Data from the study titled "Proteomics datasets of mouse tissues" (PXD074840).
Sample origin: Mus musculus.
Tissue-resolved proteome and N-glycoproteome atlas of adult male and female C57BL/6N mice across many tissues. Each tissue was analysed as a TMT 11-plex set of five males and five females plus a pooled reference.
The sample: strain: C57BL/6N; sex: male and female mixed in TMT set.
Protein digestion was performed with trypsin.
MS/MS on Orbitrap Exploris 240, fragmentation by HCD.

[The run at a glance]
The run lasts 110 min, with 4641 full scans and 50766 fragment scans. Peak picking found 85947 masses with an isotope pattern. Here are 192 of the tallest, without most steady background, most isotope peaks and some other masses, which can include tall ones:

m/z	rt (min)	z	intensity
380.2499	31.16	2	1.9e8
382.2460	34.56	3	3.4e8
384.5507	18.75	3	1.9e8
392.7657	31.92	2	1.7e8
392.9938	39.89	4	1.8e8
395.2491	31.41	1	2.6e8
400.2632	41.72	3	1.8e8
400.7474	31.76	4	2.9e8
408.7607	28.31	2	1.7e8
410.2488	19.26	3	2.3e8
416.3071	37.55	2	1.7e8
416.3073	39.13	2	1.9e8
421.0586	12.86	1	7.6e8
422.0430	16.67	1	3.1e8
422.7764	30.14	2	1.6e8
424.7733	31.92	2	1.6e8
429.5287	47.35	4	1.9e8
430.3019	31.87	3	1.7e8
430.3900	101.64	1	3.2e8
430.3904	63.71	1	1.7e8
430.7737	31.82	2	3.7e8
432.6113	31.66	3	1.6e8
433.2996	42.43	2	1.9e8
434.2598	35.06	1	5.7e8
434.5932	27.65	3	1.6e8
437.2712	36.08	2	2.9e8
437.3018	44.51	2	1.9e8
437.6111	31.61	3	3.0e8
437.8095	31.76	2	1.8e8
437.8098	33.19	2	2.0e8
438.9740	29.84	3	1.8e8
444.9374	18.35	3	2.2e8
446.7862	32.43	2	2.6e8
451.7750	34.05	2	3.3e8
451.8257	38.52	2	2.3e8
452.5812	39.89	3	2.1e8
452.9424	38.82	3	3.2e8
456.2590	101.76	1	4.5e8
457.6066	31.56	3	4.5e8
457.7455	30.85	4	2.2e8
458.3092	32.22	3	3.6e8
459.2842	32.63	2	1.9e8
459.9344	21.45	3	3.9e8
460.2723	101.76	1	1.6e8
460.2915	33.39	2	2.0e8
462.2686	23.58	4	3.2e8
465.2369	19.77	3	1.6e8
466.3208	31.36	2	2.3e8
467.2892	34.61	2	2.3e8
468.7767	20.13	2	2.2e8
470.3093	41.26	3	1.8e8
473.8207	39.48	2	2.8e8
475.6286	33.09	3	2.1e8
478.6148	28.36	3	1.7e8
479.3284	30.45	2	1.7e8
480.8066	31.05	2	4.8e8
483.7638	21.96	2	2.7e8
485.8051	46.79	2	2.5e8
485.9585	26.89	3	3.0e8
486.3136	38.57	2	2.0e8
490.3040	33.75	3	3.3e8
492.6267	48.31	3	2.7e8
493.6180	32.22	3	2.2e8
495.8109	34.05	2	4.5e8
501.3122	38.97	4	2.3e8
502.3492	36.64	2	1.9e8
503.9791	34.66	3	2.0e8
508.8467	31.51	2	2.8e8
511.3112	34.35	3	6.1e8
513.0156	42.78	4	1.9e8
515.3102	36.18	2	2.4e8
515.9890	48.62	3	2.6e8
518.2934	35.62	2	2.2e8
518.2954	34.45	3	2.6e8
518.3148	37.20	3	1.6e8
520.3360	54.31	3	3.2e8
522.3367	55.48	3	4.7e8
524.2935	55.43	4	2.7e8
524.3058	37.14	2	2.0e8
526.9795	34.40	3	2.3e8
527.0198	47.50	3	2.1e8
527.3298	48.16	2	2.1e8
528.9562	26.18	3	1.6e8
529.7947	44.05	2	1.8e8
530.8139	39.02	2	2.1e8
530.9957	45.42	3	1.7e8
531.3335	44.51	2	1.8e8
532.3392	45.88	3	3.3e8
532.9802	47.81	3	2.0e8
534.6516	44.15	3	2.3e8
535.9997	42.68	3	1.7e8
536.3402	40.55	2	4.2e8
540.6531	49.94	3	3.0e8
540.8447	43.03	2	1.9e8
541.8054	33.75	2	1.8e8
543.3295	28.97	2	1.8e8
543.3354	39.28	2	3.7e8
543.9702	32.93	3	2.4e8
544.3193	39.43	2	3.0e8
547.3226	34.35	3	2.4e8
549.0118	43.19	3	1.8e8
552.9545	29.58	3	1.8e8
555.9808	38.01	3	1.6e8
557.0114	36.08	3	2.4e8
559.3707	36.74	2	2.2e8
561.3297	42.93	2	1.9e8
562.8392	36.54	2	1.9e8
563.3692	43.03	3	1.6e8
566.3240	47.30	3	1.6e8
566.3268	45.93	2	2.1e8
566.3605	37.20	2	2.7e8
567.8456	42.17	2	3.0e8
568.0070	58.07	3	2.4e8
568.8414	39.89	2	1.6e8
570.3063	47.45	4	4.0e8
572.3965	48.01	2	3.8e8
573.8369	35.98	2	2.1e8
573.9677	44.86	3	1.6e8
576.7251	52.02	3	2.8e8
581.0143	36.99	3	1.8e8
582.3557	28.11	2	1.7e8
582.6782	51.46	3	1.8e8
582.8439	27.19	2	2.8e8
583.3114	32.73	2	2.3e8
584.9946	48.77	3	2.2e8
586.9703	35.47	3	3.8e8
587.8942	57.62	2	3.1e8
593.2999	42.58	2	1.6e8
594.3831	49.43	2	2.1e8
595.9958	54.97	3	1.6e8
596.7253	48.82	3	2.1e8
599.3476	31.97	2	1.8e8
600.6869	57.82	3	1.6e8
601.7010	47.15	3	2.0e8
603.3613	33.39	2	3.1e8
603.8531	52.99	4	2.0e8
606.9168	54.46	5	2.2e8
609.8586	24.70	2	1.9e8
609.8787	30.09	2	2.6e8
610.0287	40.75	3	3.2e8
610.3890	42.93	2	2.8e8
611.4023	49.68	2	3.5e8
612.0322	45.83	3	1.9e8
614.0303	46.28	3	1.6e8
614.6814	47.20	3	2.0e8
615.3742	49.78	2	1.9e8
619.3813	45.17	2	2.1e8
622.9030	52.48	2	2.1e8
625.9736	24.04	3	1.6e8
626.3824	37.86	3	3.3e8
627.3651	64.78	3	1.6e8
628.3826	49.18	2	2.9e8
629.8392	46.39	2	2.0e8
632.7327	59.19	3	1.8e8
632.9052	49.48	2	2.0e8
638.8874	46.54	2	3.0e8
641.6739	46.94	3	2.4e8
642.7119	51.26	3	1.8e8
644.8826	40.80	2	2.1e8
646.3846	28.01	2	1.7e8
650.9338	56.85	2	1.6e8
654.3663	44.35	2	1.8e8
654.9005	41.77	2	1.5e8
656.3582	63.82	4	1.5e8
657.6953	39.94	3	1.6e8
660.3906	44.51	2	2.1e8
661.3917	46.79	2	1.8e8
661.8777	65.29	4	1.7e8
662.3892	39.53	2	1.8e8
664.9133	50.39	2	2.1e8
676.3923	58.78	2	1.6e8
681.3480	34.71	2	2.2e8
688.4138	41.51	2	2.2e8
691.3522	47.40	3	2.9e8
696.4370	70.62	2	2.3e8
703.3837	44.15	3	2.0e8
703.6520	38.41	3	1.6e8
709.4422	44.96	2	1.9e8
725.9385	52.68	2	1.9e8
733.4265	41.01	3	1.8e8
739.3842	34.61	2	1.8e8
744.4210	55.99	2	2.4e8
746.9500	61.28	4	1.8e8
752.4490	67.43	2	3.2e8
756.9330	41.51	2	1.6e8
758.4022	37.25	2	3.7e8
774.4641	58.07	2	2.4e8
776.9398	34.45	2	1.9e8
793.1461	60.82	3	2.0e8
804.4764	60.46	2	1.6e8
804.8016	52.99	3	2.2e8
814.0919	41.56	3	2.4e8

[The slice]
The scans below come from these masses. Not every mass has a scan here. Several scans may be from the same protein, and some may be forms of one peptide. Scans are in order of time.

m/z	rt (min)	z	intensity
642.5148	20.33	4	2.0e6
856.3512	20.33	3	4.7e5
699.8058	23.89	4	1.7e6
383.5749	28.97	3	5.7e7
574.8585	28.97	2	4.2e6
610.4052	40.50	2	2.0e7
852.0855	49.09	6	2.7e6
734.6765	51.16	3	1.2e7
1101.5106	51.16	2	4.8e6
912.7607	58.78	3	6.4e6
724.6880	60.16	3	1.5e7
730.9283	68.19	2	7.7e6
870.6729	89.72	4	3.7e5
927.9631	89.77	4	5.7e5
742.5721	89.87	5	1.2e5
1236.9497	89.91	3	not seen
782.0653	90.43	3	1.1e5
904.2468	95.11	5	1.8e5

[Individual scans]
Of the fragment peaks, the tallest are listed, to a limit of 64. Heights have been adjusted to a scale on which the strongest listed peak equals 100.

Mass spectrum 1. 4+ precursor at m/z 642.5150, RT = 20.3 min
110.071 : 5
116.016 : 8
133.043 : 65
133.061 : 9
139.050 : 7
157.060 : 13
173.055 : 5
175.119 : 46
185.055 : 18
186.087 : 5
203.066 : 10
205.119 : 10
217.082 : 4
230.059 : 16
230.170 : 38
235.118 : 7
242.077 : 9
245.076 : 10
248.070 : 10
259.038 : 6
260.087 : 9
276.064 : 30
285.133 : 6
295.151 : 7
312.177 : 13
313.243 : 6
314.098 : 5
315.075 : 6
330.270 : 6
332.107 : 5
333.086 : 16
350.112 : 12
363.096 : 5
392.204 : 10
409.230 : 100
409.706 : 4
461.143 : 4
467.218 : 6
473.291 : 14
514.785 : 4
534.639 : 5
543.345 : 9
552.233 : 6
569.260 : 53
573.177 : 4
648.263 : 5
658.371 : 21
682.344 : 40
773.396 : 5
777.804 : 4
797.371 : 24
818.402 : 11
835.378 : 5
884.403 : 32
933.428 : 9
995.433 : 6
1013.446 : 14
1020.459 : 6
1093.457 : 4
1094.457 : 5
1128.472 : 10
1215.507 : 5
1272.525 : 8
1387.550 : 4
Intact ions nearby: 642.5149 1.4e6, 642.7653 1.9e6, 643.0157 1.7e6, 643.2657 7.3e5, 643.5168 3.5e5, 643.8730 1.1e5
Peptide: C(cam)DGQK(tmt)DC(cam)SDGSDESDLC(cam)PHR
Confidence: 99%
Competing matches: n/a
From: Low-density lipoprotein receptor-related protein 2 (Lrp2, A2ARV4)
Peaks accounted for: 409.230 -> y3, 133.043 -> a1, 569.260 -> y4, 175.119 -> y1, 682.344 -> y5, 230.170 -> cleaved tag, 884.403 -> y7, 276.064 -> b2, 797.371 -> y6, 658.371 -> internal-DGQK(tmt), 185.055 -> internal-SD-18, 333.086 -> b3, 473.291 -> internal-K(tmt)D, 1013.446 -> y8, 312.177 -> y2, 818.402 -> b5, 205.119 -> y3^2, 203.066 -> internal-SD, 1128.472 -> y9, 245.076 -> internal-DE, 392.204 -> y3-17, 248.070 -> a2, 933.428 -> b6, 543.345 -> internal-GQK(tmt), 242.077 -> internal-SDG-18, 260.087 -> internal-SDG, 1272.525 -> y11, 235.118 -> internal-PH, 295.151 -> y2-17, 467.218 -> b6^2, 285.133 -> y4^2, 995.433 -> y8-18, 315.075 -> b3-18, 552.233 -> y4-17, 332.107 -> internal-SDE, 173.055 -> internal-DG, 1094.457 -> b7 13C, 1215.507 -> y10, 110.071 -> H immonium, 186.087 -> internal-GQ, 648.263 -> b9^2, 363.096 -> internal-DC(cam)S, 314.098 -> internal-SDE-18, 461.143 -> b4, 1387.550 -> y12, 777.804 -> b12^2, 217.082 -> internal-ES, 1093.457 -> b7, 409.706 -> b5^2

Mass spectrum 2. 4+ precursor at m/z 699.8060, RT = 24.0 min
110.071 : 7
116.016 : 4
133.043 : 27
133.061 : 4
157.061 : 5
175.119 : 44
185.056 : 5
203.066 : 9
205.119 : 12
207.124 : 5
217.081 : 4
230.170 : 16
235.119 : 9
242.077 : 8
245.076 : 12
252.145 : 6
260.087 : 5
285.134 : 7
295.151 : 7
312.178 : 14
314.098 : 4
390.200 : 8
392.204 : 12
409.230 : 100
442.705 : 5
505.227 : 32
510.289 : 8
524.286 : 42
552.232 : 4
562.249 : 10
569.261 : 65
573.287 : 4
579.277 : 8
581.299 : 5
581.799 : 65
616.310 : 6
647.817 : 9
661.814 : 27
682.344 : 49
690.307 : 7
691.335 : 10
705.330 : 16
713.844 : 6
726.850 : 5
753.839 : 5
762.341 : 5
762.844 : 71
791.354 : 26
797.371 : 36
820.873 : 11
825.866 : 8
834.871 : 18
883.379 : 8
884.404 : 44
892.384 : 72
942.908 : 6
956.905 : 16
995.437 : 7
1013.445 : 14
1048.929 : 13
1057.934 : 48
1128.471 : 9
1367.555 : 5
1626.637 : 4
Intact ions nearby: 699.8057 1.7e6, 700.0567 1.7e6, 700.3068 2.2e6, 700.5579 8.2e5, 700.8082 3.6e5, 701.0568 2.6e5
Compared with scan 1, the neutral mass is about 229.16 Da heavier. Shared peaks include scan 1's y3^2, y4, y4^2, y5, y6, y7, y8 and y9. Moved by the same mass, divided by the ion's charge: that scan's b2 to 505.227, b3 to 562.249, b4 to 690.307, b5^2 to 524.286, b6^2 to 581.799.
Peptide: (tmt)-C(cam)DGQK(tmt)DC(cam)SDGSDESDLC(cam)PHR
Confidence: 99%
Competing matches: n/a
From: Low-density lipoprotein receptor-related protein 2 (Lrp2, A2ARV4)
Peaks accounted for: 409.230 -> y3, 892.384 -> b12^2, 762.844 -> b9^2, 581.799 -> b6^2, 569.261 -> y4, 682.344 -> y5, 1057.934 -> b15^2, 175.119 -> y1, 884.404 -> y7, 524.286 -> b5^2, 797.371 -> y6, 505.227 -> b2, 133.043 -> C(cam) immonium, 661.814 -> b7^2, 791.354 -> b10^2, 834.871 -> b11^2, 230.170 -> cleaved tag, 705.330 -> b8^2, 956.905 -> b13^2, 312.178 -> y2, 1013.445 -> y8, 1048.929 -> b15-18^2, 205.119 -> y3^2, 392.204 -> y3-17, 245.076 -> internal-DE, 562.249 -> b3, 1128.471 -> y9, 235.119 -> internal-PH, 203.066 -> internal-SD, 883.379 -> b12-18^2, 825.866 -> b11-18^2, 242.077 -> internal-SDG-18, 390.200 -> b1, 285.134 -> y4^2, 690.307 -> b4, 295.151 -> y2-17, 110.071 -> H immonium, 995.437 -> y8-18, 260.087 -> internal-SDG, 753.839 -> b9-18^2, 442.705 -> y7^2, 207.124 -> internal-PH-28, 185.056 -> internal-SD-18, 552.232 -> y4-17, 217.081 -> internal-ES, 573.287 -> b6-17^2

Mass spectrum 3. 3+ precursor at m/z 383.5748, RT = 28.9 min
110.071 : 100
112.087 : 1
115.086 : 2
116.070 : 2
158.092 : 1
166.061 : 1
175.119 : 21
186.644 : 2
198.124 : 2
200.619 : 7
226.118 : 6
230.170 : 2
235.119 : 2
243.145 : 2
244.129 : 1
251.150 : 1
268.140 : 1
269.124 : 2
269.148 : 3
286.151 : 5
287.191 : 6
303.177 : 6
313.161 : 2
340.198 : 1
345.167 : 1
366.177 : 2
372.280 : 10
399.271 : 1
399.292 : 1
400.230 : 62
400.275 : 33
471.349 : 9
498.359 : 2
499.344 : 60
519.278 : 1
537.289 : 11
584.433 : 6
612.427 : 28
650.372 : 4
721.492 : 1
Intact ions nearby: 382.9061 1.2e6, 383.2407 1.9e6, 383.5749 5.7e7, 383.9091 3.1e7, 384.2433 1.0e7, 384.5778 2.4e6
Peptide: (tmt)-GIVLHPQR
Confidence: 99%
Competing matches: n/a
From: Low-density lipoprotein receptor-related protein 2 (Lrp2, A2ARV4)
Peaks accounted for: 110.071 -> H immonium, 400.230 -> y3, 499.344 -> b3, 400.275 -> b2, 612.427 -> b4, 175.119 -> y1, 537.289 -> y4, 372.280 -> a2, 471.349 -> a3, 200.619 -> y3^2, 584.433 -> a4, 303.177 -> y2, 226.118 -> internal-PQ, 287.191 -> b1, 286.151 -> y2-17, 650.372 -> y5, 269.148 -> y4^2, 235.119 -> internal-HP, 230.170 -> cleaved tag, 198.124 -> internal-PQ-28, 158.092 -> y1-17, 112.087 -> R-17 immonium, 251.150 -> internal-LH, 519.278 -> y4-18

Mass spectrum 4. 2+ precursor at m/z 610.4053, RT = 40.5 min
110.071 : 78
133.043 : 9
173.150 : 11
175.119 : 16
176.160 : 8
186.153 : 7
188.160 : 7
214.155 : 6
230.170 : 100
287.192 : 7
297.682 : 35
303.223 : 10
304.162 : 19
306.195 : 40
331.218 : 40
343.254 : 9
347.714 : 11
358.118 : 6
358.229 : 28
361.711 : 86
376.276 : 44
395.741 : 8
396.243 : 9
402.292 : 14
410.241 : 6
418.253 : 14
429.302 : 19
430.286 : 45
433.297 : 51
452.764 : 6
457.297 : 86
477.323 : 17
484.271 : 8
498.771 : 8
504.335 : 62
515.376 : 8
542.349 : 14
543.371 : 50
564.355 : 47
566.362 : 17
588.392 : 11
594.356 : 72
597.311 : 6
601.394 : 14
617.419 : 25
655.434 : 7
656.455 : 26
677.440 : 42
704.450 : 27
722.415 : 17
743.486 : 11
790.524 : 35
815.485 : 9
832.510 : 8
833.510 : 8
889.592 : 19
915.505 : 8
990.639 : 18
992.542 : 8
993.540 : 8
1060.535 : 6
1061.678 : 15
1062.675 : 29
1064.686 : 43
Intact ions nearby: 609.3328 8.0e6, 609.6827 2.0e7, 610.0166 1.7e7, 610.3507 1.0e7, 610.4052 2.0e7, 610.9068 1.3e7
Peptide: (tmt)-TVIISTK(tmt)
Confidence: 99%
Competing matches: n/a
From: Low-density lipoprotein receptor-related protein 2 (Lrp2, A2ARV4) (or a close relative)
Peaks accounted for: 230.170 -> cleaved tag, 543.371 -> b3, 564.355 -> y3, 430.286 -> b2, 376.276 -> y1, 677.440 -> y4, 331.218 -> b1, 790.524 -> y5, 656.455 -> b4, 889.592 -> y6, 477.323 -> y2, 402.292 -> a2, 601.394 -> p-18^2, 743.486 -> b5, 303.223 -> a1, 515.376 -> a3

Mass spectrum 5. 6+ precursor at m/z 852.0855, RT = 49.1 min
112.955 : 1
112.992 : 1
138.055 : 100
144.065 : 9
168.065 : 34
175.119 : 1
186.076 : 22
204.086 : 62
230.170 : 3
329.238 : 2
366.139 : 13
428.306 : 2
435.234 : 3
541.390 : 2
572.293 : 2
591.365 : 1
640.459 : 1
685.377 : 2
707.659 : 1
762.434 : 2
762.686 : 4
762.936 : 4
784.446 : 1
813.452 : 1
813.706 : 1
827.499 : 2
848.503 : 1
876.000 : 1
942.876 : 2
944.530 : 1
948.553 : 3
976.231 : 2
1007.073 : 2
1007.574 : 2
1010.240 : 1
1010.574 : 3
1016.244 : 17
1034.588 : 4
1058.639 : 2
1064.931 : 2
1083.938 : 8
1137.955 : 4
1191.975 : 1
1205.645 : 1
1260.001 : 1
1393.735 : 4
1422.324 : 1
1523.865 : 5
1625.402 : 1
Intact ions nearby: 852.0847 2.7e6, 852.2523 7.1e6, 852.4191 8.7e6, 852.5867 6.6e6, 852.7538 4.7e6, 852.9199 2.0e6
Peptide: (tmt)-VVLVNTTHK(tmt)PFDIHVLHPYR carrying about 2264 Da of N-glycan of unsettled composition
Confidence: 90%
Competing matches: n/a
From: Low-density lipoprotein receptor-related protein 2 (Lrp2, A2ARV4)
Peaks accounted for: 138.055 -> HexNAc fragment, 204.086 -> HexNAc, 168.065 -> HexNAc-2H2O, 186.076 -> HexNAc-H2O, 1016.244 -> Y1^3, 366.139 -> HexHexNAc, 144.065 -> HexNAc fragment, 1083.938 -> Y2^3, 1523.865 -> Y1^2, 1034.588 -> y8, 1393.735 -> y11, 762.936 -> Y1^4 13C2, 1137.955 -> Y3^3, 762.686 -> Y1^4 13C, 948.553 -> Y0^3, 435.234 -> y3, 230.170 -> cleaved tag, 762.434 -> Y1^4, 572.293 -> y4, 541.390 -> b3, 685.377 -> y5, 329.238 -> b1, 1064.931 -> Y1+Fuc^3, 428.306 -> b2, 175.119 -> y1, 876.000 -> y12^2, 1422.324 -> Y0^2, 640.459 -> b4, 784.446 -> y6, 1191.975 -> Y4^3, 1625.402 -> Y2^2, 944.530 -> y13^2

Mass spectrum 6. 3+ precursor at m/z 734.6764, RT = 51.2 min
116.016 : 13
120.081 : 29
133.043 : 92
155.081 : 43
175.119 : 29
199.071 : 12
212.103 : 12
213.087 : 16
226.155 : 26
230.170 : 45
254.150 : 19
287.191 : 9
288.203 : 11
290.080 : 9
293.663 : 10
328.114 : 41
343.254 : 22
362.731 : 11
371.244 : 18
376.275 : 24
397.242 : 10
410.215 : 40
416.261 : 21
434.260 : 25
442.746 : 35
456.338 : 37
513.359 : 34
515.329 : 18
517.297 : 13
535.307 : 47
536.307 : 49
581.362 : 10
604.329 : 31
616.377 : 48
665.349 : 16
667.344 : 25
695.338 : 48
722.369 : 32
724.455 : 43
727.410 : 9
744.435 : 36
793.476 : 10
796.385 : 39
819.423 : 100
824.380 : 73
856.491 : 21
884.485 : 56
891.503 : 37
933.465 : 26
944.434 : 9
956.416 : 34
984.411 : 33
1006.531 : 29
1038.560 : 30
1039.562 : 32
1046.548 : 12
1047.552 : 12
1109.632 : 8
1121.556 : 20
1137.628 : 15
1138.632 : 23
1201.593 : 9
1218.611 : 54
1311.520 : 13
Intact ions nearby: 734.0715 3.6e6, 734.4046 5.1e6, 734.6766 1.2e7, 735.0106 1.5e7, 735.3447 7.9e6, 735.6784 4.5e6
Peptide: (tmt)-GFTC(cam)EC(cam)PDDFQTVQLR
Confidence: 99%
Competing matches: n/a
From: Low-density lipoprotein receptor-related protein 2 (Lrp2, A2ARV4)
Peaks accounted for: 133.043 -> C(cam) immonium, 824.380 -> b5, 1218.611 -> y10, 616.377 -> y5, 695.338 -> b4, 535.307 -> b3, 230.170 -> cleaved tag, 328.114 -> internal-PDD, 796.385 -> a5, 891.503 -> y7, 744.435 -> y6, 956.416 -> a6, 984.411 -> b6, 1006.531 -> y8, 175.119 -> y1, 120.081 -> F immonium, 434.260 -> b2, 667.344 -> a4, 416.261 -> y3, 1121.556 -> y9, 515.329 -> y4, 1311.520 -> b9, 517.297 -> b3-18, 288.203 -> y2, 287.191 -> b1, 1201.593 -> y10-17, 727.410 -> y6-17

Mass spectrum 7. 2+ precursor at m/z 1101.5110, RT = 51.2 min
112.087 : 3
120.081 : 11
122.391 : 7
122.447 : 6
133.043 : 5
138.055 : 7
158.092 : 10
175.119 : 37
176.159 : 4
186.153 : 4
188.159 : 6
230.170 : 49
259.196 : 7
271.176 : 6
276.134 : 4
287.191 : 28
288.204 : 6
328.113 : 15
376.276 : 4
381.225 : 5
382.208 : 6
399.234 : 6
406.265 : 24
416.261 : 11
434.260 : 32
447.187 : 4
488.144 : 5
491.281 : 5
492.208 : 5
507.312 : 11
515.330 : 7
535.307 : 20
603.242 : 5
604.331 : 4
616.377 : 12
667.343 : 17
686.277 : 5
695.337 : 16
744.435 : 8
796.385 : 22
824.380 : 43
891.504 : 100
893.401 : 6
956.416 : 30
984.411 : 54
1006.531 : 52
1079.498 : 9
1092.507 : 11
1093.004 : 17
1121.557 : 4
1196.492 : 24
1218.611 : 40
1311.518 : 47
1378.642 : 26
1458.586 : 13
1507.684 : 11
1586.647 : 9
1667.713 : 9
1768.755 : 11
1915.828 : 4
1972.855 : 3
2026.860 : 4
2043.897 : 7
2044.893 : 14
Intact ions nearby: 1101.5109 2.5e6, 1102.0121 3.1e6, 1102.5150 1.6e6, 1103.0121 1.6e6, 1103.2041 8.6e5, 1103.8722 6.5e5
Same neutral mass as scan 6, at another charge and at about the same time. The peaks in common include that scan's y3, y4, y5, y6, y7, y8, y9 and y10.
Peptide: (tmt)-GFTC(cam)EC(cam)PDDFQTVQLR
Confidence: 99%
Competing matches: n/a
From: Low-density lipoprotein receptor-related protein 2 (Lrp2, A2ARV4)
Peaks accounted for: 891.504 -> y7, 984.411 -> b6, 1006.531 -> y8, 230.170 -> cleaved tag, 1311.518 -> b9, 824.380 -> b5, 1218.611 -> y10, 175.119 -> y1, 434.260 -> b2, 956.416 -> a6, 287.191 -> b1, 1378.642 -> y11, 1196.492 -> b8, 406.265 -> a2, 796.385 -> a5, 535.307 -> b3, 1093.004 -> p-17^2, 667.343 -> a4, 695.337 -> b4, 328.113 -> internal-PDD, 1458.586 -> b10, 616.377 -> y5, 1092.507 -> p-18^2, 120.081 -> F immonium, 1768.755 -> y14, 1507.684 -> y12, 416.261 -> y3, 507.312 -> a3, 158.092 -> y1-17, 1667.713 -> y13, 1586.647 -> b11, 744.435 -> y6, 515.330 -> y4, 259.196 -> a1, 399.234 -> y3-17, 271.176 -> y2-17, 288.204 -> y2, 603.242 -> internal-PDDFQ, 488.144 -> internal-C(cam)PDD, 492.208 -> internal-DFQT, 133.043 -> C(cam) immonium, 1915.828 -> y15, 1121.557 -> y9, 276.134 -> internal-FQ, 112.087 -> R-17 immonium

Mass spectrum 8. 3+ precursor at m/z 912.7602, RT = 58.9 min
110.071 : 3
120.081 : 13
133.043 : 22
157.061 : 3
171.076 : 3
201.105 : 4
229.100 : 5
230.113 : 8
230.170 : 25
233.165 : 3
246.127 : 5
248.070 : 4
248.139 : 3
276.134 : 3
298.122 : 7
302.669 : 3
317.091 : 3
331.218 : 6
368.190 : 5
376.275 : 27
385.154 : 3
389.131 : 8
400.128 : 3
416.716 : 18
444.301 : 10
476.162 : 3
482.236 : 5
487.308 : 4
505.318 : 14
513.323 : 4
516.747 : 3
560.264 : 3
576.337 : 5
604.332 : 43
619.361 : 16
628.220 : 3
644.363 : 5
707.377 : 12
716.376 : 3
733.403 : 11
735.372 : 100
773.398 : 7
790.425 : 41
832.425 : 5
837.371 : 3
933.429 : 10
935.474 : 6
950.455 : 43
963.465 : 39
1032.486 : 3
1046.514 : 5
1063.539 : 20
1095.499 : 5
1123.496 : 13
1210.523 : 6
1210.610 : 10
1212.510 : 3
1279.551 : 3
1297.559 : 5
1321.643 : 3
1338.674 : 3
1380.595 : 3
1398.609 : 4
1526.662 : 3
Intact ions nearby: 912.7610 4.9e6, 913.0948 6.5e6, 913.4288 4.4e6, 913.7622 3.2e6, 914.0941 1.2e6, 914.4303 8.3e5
Peptide: (tmt)-TLC(cam)MPMC(cam)SSTQFLC(cam)GNNEK(tmt)
Confidence: 99%
Competing matches: n/a
From: Low-density lipoprotein receptor-related protein 2 (Lrp2, A2ARV4)
Peaks accounted for: 735.372 -> b4, 950.455 -> y6, 604.332 -> b3, 790.425 -> y5, 963.465 -> b6, 376.275 -> y1, 230.170 -> cleaved tag, 133.043 -> C(cam) immonium, 1063.539 -> y7, 619.361 -> y3, 505.318 -> y2, 120.081 -> F immonium, 1123.496 -> b7, 707.377 -> a4, 733.403 -> y4, 933.429 -> y6-17, 444.301 -> b2, 1210.610 -> y8, 230.113 -> internal-TQ, 389.131 -> internal-C(cam)MP, 773.398 -> y5-17, 1210.523 -> b8, 935.474 -> a6, 331.218 -> b1, 576.337 -> a3, 229.100 -> internal-MP, 1297.559 -> b9, 1095.499 -> a7, 832.425 -> b5, 1046.514 -> y7-17, 248.070 -> internal-C(cam)S, 487.308 -> y2-18, 201.105 -> internal-MP-28, 1398.609 -> b10, 1526.662 -> b11, 1279.551 -> b9-18, 1380.595 -> b10-18, 716.376 -> y4-17, 1321.643 -> y9-17, 248.139 -> internal-QF-28, 276.134 -> internal-QF, 1338.674 -> y9, 476.162 -> internal-PMC(cam)S

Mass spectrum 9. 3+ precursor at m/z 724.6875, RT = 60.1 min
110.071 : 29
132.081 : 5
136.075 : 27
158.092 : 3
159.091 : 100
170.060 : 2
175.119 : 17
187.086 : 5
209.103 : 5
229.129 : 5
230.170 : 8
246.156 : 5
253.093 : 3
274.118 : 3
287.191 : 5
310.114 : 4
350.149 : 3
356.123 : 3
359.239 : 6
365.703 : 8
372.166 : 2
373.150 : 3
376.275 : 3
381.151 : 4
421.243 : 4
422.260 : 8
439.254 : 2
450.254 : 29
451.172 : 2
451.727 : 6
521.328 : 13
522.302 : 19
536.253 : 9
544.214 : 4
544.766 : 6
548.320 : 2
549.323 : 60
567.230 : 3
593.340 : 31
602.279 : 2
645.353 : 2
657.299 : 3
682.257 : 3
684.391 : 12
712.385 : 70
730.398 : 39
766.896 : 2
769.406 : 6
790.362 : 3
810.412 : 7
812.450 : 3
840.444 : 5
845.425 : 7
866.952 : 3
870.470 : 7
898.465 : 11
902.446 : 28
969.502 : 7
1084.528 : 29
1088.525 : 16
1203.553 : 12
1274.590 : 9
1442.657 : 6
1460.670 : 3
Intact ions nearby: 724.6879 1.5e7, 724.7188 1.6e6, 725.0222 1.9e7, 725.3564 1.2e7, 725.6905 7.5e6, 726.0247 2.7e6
Peptide: (tmt)-GYVYWADWGDHAYIAR
Confidence: 99%
Competing matches: n/a
From: Low-density lipoprotein receptor-related protein 2 (Lrp2, A2ARV4)
Peaks accounted for: 159.091 -> W immonium, 712.385 -> b4, 549.323 -> b3, 730.398 -> y6, 593.340 -> y5, 110.071 -> H immonium, 1084.528 -> b7, 450.254 -> b2, 902.446 -> y8, 136.075 -> Y immonium, 522.302 -> y4, 175.119 -> y1, 1088.525 -> y9, 521.328 -> a3, 684.391 -> a4, 1203.553 -> y10, 898.465 -> b5, 1274.590 -> y11, 536.253 -> y9-17^2, 365.703 -> y6^2, 230.170 -> cleaved tag, 422.260 -> a2, 845.425 -> y7, 870.470 -> a5, 969.502 -> b6, 359.239 -> y3, 544.766 -> y9^2, 451.727 -> y8^2, 1442.657 -> b10, 246.156 -> y2, 287.191 -> b1, 209.103 -> internal-HA, 229.129 -> y2-17, 310.114 -> internal-GDH, 381.151 -> internal-GDHA, 158.092 -> y1-17, 1460.670 -> y12, 373.150 -> internal-WAD, 790.362 -> b11^2, 350.149 -> internal-YW, 253.093 -> internal-DH, 372.166 -> internal-HAY, 602.279 -> y10^2

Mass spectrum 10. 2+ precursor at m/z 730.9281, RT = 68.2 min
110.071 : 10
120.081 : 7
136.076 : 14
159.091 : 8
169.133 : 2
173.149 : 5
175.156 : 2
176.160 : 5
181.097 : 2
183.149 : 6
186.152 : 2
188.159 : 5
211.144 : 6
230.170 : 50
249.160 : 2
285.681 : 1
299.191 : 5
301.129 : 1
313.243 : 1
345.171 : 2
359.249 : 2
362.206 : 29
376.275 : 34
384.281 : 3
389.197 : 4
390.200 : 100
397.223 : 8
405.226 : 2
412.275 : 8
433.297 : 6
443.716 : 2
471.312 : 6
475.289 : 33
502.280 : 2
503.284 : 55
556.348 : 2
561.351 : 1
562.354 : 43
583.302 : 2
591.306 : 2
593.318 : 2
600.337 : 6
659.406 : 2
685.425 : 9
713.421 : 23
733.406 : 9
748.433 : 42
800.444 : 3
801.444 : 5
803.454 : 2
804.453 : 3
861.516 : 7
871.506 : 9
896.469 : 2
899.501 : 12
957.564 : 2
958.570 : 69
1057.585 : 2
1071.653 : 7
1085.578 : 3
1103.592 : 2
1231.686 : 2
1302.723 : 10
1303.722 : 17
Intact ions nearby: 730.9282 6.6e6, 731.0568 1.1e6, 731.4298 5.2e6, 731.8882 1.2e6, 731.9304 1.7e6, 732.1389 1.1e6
Peptide: (tmt)-C(cam)IPIWWK(tmt)
Confidence: 99%
Competing matches: n/a
From: Low-density lipoprotein receptor-related protein 2 (Lrp2, A2ARV4)
Peaks accounted for: 390.200 -> b1, 958.570 -> y5, 503.284 -> b2, 230.170 -> cleaved tag, 562.354 -> y2, 748.433 -> y3, 376.275 -> y1, 475.289 -> a2, 362.206 -> a1, 713.421 -> b4, 899.501 -> b5, 685.425 -> a4, 871.506 -> a5, 159.091 -> W immonium, 397.223 -> internal-PIW, 1071.653 -> y6, 861.516 -> y4, 600.337 -> b3, 211.144 -> internal-IP, 183.149 -> internal-IP-28, 1085.578 -> b6, 583.302 -> internal-PIWW, 1057.585 -> a6, 359.249 -> y1-17

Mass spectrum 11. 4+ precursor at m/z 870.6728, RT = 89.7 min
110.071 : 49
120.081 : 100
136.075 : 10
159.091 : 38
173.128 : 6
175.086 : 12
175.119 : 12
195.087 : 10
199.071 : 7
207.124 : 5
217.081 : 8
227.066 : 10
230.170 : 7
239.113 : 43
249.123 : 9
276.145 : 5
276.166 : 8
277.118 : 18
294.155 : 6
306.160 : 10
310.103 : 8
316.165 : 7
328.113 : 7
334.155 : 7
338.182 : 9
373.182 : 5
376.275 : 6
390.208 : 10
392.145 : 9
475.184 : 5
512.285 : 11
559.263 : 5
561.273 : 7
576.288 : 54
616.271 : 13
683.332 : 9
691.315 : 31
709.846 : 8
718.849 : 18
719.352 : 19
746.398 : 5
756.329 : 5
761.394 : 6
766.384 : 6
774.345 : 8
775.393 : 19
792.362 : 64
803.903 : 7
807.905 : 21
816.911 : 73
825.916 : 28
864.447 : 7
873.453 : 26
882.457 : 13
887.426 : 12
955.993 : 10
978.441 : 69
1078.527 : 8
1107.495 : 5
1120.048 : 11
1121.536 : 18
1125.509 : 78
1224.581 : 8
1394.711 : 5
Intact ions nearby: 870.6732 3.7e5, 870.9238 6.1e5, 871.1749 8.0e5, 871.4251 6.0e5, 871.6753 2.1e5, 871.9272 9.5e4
Peptide: HTVYDGTLPHPFALTIFEDTVFWTDWNTR
Confidence: 99%
Competing matches: n/a
From: Low-density lipoprotein receptor-related protein 2 (Lrp2, A2ARV4)
Peaks accounted for: 120.081 -> F immonium, 1125.509 -> y8, 816.911 -> b15-18^2, 978.441 -> y7, 792.362 -> y6, 576.288 -> y4, 110.071 -> H immonium, 239.113 -> b2, 159.091 -> W immonium, 691.315 -> y5, 825.916 -> b15^2, 873.453 -> b16-18^2, 775.393 -> b14^2, 719.352 -> b13^2 13C, 1121.536 -> b10, 718.849 -> b13^2, 277.118 -> internal-FE, 882.457 -> b16^2, 616.271 -> b5, 175.119 -> y1, 887.426 -> b8, 390.208 -> y3, 136.075 -> Y immonium, 306.160 -> internal-FW-28, 955.993 -> b17^2, 249.123 -> internal-FE-28, 683.332 -> b12^2, 338.182 -> b3, 392.145 -> internal-FED, 217.081 -> internal-DT, 1224.581 -> y9, 709.846 -> b13-18^2, 276.166 -> y2, 774.345 -> b7, 334.155 -> internal-FW, 199.071 -> internal-DT-18, 316.165 -> internal-PFA, 561.273 -> b10^2, 766.384 -> b14-18^2, 756.329 -> b7-18, 1107.495 -> y8-18, 373.182 -> y3-17, 559.263 -> y4-17

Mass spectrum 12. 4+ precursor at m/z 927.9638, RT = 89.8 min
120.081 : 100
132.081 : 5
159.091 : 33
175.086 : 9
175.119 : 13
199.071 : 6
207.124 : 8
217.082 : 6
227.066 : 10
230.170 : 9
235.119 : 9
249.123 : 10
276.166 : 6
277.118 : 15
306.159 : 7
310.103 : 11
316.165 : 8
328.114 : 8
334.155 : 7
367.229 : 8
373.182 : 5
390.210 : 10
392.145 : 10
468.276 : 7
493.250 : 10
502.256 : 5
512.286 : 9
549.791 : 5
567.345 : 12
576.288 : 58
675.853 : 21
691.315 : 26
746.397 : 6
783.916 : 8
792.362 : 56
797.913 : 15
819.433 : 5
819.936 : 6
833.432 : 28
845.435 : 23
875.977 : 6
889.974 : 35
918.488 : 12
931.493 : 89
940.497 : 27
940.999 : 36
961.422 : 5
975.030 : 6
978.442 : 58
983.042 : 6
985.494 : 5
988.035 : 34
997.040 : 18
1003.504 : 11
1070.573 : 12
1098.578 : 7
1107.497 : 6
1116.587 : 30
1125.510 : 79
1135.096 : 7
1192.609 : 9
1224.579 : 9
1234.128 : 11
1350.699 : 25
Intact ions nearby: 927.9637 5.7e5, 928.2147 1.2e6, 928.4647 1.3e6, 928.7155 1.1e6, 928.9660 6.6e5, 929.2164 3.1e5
Against scan 11, the neutral mass is about 229.16 Da heavier. Recurring here: that scan's y2, y3, y4, y5, y6, y7, y8 and y9. Moved by the same mass: scan 11's b2 to 468.276, b3 to 567.345, b5 to 845.435, b7 to 1003.504, b8 to 1116.587.
Peptide: (tmt)-HTVYDGTLPHPFALTIFEDTVFWTDWNTR
Confidence: 99%
Competing matches: n/a
From: Low-density lipoprotein receptor-related protein 2 (Lrp2, A2ARV4)
Peaks accounted for: 120.081 -> F immonium, 931.493 -> b15-18^2, 1125.510 -> y8, 978.442 -> y7, 576.288 -> y4, 792.362 -> y6, 940.999 -> b15^2 13C, 889.974 -> b14^2, 988.035 -> b16-18^2, 159.091 -> W immonium, 1116.587 -> b8, 833.432 -> b13^2, 940.497 -> b15^2, 691.315 -> y5, 1350.699 -> b10, 845.435 -> b5, 675.853 -> b10^2, 997.040 -> b16^2, 797.913 -> b12^2, 277.118 -> internal-FE, 175.119 -> y1, 1070.573 -> b17^2, 567.345 -> b3, 1234.128 -> b20-18^2, 1003.504 -> b7, 392.145 -> internal-FED, 249.123 -> internal-FE-28, 390.210 -> y3, 493.250 -> b7-18^2, 235.119 -> internal-PH, 230.170 -> cleaved tag, 1192.609 -> b19^2, 1224.579 -> y9, 316.165 -> internal-PFA, 367.229 -> b1, 207.124 -> internal-PH-28, 1135.096 -> b18^2, 334.155 -> internal-FW, 306.159 -> internal-FW-28, 468.276 -> b2, 1098.578 -> b8-18, 276.166 -> y2, 217.082 -> internal-DT, 1107.497 -> y8-18, 199.071 -> internal-DT-18, 373.182 -> y3-17, 549.791 -> b8-18^2, 985.494 -> b7-18, 502.256 -> b7^2, 961.422 -> y7-17

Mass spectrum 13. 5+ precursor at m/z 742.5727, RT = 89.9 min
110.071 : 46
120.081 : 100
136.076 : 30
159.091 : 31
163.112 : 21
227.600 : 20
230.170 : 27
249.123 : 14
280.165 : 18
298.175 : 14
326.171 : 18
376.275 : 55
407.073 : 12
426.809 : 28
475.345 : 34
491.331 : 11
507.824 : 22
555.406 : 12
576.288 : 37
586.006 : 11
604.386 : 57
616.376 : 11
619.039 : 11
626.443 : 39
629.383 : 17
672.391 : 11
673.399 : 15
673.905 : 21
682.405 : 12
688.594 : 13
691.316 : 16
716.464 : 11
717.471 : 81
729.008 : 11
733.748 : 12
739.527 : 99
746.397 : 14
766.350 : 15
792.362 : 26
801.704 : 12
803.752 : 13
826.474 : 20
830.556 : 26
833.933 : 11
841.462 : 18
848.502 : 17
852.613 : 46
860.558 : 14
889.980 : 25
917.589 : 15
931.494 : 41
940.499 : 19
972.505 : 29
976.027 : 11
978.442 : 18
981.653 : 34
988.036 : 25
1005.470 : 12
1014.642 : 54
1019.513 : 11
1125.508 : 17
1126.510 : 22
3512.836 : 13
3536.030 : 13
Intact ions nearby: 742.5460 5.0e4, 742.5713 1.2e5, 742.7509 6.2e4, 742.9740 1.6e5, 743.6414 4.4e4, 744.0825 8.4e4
The same neutral mass as scan 12, at another charge and at about the same time. Recurring here: that scan's b14^2, b15^2, y4, y5, y6, y7 and y8.
Peptide: (tmt)-HTVYDGTLPHPFALTIFEDTVFWTDWNTR
Confidence: 90%
Competing matches: n/a
From: Low-density lipoprotein receptor-related protein 2 (Lrp2, A2ARV4)
Peaks accounted for: 120.081 -> F immonium, 110.071 -> H immonium, 931.494 -> b15-18^2, 576.288 -> y4, 159.091 -> W immonium, 136.076 -> Y immonium, 230.170 -> cleaved tag, 792.362 -> y6, 889.980 -> b14^2, 988.036 -> b16-18^2, 1126.510 -> y8 13C, 940.499 -> b15^2, 978.442 -> y7, 1125.508 -> y8, 691.316 -> y5

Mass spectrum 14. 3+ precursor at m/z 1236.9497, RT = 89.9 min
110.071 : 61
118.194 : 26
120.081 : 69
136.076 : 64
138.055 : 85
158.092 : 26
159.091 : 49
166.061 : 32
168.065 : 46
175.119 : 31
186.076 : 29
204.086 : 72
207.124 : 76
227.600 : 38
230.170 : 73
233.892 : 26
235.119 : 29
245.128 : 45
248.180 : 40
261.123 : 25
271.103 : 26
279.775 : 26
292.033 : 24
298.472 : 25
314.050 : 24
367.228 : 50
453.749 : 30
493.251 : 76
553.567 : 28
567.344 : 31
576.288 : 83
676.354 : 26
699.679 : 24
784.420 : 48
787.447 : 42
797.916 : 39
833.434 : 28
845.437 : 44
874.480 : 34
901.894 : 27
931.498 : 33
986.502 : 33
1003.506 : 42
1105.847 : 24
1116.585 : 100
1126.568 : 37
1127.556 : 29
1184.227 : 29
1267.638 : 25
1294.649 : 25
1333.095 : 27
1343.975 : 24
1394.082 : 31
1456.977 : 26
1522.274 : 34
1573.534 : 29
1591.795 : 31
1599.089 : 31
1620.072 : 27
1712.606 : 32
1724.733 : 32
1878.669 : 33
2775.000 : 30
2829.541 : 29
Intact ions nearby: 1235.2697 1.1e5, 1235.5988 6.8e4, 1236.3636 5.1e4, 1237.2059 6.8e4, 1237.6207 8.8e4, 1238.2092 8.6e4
Same neutral mass as scan 12, in a different charge state and at about the same time. The peaks in common include scan 12's b3, b5, b7, b8, b12^2, b13^2, y1 and y4.
Peptide: (tmt)-HTVYDGTLPHPFALTIFEDTVFWTDWNTR
Confidence: 90%
Competing matches: n/a
From: Low-density lipoprotein receptor-related protein 2 (Lrp2, A2ARV4)
Peaks accounted for: 1116.585 -> b8, 576.288 -> y4, 493.251 -> b7-18^2, 230.170 -> cleaved tag, 120.081 -> F immonium, 136.076 -> Y immonium, 110.071 -> H immonium, 367.228 -> b1, 159.091 -> W immonium, 845.437 -> b5, 1003.506 -> b7, 797.916 -> b12^2, 931.498 -> b15-18^2, 175.119 -> y1, 567.344 -> b3, 833.434 -> b13^2, 158.092 -> y1-17

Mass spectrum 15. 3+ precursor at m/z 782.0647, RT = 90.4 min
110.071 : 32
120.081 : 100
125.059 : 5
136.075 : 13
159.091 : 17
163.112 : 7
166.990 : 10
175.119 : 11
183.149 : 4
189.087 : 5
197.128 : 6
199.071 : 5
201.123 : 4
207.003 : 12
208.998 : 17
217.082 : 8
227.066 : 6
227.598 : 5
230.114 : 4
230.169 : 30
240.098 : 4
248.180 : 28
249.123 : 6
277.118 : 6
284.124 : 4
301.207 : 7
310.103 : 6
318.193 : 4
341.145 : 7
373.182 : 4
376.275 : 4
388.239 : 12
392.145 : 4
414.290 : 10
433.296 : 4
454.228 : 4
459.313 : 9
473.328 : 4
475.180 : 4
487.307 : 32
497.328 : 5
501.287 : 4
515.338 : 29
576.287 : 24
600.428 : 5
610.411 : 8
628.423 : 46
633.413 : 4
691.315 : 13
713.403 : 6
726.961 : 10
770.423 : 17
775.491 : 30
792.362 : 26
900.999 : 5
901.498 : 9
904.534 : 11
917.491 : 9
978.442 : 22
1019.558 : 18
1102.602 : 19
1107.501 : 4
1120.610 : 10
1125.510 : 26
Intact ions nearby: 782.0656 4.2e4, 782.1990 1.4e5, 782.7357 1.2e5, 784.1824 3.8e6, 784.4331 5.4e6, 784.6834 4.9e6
Against scan 11, the neutral mass is about 1135.49 Da lighter. The peaks in common include that scan's y1, y4, y5, y6, y7 and y8.
Peptide: (tmt)-ALTIFEDTVFWTDWNTR
Confidence: 99%
Competing matches: n/a
From: Low-density lipoprotein receptor-related protein 2 (Lrp2, A2ARV4)
Peaks accounted for: 120.081 -> F immonium, 628.423 -> b4, 230.169 -> cleaved tag, 775.491 -> b5, 515.338 -> b3, 792.362 -> y6, 1125.510 -> y8, 576.287 -> y4, 978.442 -> y7, 1102.602 -> b8-18, 1019.558 -> b7, 159.091 -> W immonium, 691.315 -> y5, 904.534 -> b6, 175.119 -> y1, 1120.610 -> b8, 414.290 -> b2, 610.411 -> b4-18, 217.082 -> internal-DT, 301.207 -> b1, 277.118 -> internal-FE, 249.123 -> internal-FE-28, 497.328 -> b3-18, 189.087 -> internal-DT-28, 199.071 -> internal-DT-18, 600.428 -> a4, 1107.501 -> y8-18, 201.123 -> internal-TV, 392.145 -> internal-FED, 373.182 -> y3-17

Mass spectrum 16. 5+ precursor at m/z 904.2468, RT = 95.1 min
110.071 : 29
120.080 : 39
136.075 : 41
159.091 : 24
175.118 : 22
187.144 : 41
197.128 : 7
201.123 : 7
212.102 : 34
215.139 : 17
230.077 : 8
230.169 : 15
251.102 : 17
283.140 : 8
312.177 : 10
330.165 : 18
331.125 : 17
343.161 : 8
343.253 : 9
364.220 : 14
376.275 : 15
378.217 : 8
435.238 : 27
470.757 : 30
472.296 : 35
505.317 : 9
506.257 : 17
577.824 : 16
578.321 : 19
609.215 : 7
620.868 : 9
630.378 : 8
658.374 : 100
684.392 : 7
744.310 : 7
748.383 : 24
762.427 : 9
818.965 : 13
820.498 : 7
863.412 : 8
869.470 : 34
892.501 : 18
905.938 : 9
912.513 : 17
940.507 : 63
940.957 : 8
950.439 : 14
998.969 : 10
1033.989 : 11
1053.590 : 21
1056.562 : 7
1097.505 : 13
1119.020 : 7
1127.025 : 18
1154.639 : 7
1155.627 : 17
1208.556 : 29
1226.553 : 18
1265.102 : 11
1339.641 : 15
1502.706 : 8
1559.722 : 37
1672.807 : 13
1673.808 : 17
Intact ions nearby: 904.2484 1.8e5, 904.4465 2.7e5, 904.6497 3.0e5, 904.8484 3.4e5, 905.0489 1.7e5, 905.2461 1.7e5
Peptide: (tmt)-IEWPNAITIDYTNDLLYWADAHLGYIEFSDLEGHHR
Confidence: 99%
Competing matches: n/a
From: Low-density lipoprotein receptor-related protein 2 (Lrp2, A2ARV4)
Peaks accounted for: 658.374 -> b3, 940.507 -> b6, 136.075 -> Y immonium, 187.144 -> internal-IT-28, 120.080 -> F immonium, 1559.722 -> y13, 472.296 -> b2, 212.102 -> internal-PN, 869.470 -> b5, 1208.556 -> y20^2, 110.071 -> H immonium, 159.091 -> W immonium, 748.383 -> y6, 175.118 -> y1, 1053.590 -> b7, 1226.553 -> y10, 330.165 -> internal-TID, 1127.025 -> y19^2, 215.139 -> internal-IT, 331.125 -> internal-TND, 1673.808 -> y14 13C, 506.257 -> y4, 912.513 -> a6, 1339.641 -> y11, 230.169 -> cleaved tag, 950.439 -> y8, 1672.807 -> y14, 1097.505 -> y9, 1033.989 -> y18^2, 1265.102 -> y21^2, 312.177 -> y2, 343.253 -> b1, 343.161 -> internal-NDL, 283.140 -> internal-PNA, 863.412 -> y7, 230.077 -> internal-ND, 1502.706 -> y12, 940.957 -> y16^2, 630.378 -> a3, 1154.639 -> b8, 197.128 -> internal-IT-18

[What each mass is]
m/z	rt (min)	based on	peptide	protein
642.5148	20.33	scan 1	C(cam)DGQK(tmt)DC(cam)SDGSDESDLC(cam)PHR	Lrp2
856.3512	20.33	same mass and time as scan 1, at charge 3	C(cam)DGQK(tmt)DC(cam)SDGSDESDLC(cam)PHR	Lrp2
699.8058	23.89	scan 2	(tmt)-C(cam)DGQK(tmt)DC(cam)SDGSDESDLC(cam)PHR	Lrp2
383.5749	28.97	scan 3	(tmt)-GIVLHPQR	Lrp2
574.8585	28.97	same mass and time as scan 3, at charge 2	(tmt)-GIVLHPQR	Lrp2
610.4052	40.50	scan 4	(tmt)-TVIISTK(tmt)	Lrp2 (or a close relative)
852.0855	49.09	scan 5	(tmt)-VVLVNTTHK(tmt)PFDIHVLHPYR with an N-glycan of about 2264 Da, composition not settled	Lrp2
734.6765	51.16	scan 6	(tmt)-GFTC(cam)EC(cam)PDDFQTVQLR	Lrp2
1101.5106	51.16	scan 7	(tmt)-GFTC(cam)EC(cam)PDDFQTVQLR	Lrp2
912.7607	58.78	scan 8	(tmt)-TLC(cam)MPMC(cam)SSTQFLC(cam)GNNEK(tmt)	Lrp2
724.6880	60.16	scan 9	(tmt)-GYVYWADWGDHAYIAR	Lrp2
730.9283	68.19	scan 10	(tmt)-C(cam)IPIWWK(tmt)	Lrp2
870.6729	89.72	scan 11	HTVYDGTLPHPFALTIFEDTVFWTDWNTR	Lrp2
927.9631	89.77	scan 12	(tmt)-HTVYDGTLPHPFALTIFEDTVFWTDWNTR	Lrp2
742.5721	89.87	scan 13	(tmt)-HTVYDGTLPHPFALTIFEDTVFWTDWNTR	Lrp2
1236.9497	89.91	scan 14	(tmt)-HTVYDGTLPHPFALTIFEDTVFWTDWNTR	Lrp2
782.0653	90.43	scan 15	(tmt)-ALTIFEDTVFWTDWNTR	Lrp2
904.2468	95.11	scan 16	(tmt)-IEWPNAITIDYTNDLLYWADAHLGYIEFSDLEGHHR	Lrp2

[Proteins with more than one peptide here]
- Scans 1, 2, 3, 4, 5, 6, 7, 8, 9, 10, 11, 12, 13, 14, 15 and 16: 11 peptides of Low-density lipoprotein receptor-related protein 2 (Lrp2, A2ARV4). These scans cover residues 3327-3350, 3359-3430, 3444-3463, 3490-3505 and 3508-3553 of its 4660 residues. 1 of the peptides could also come from a close relative.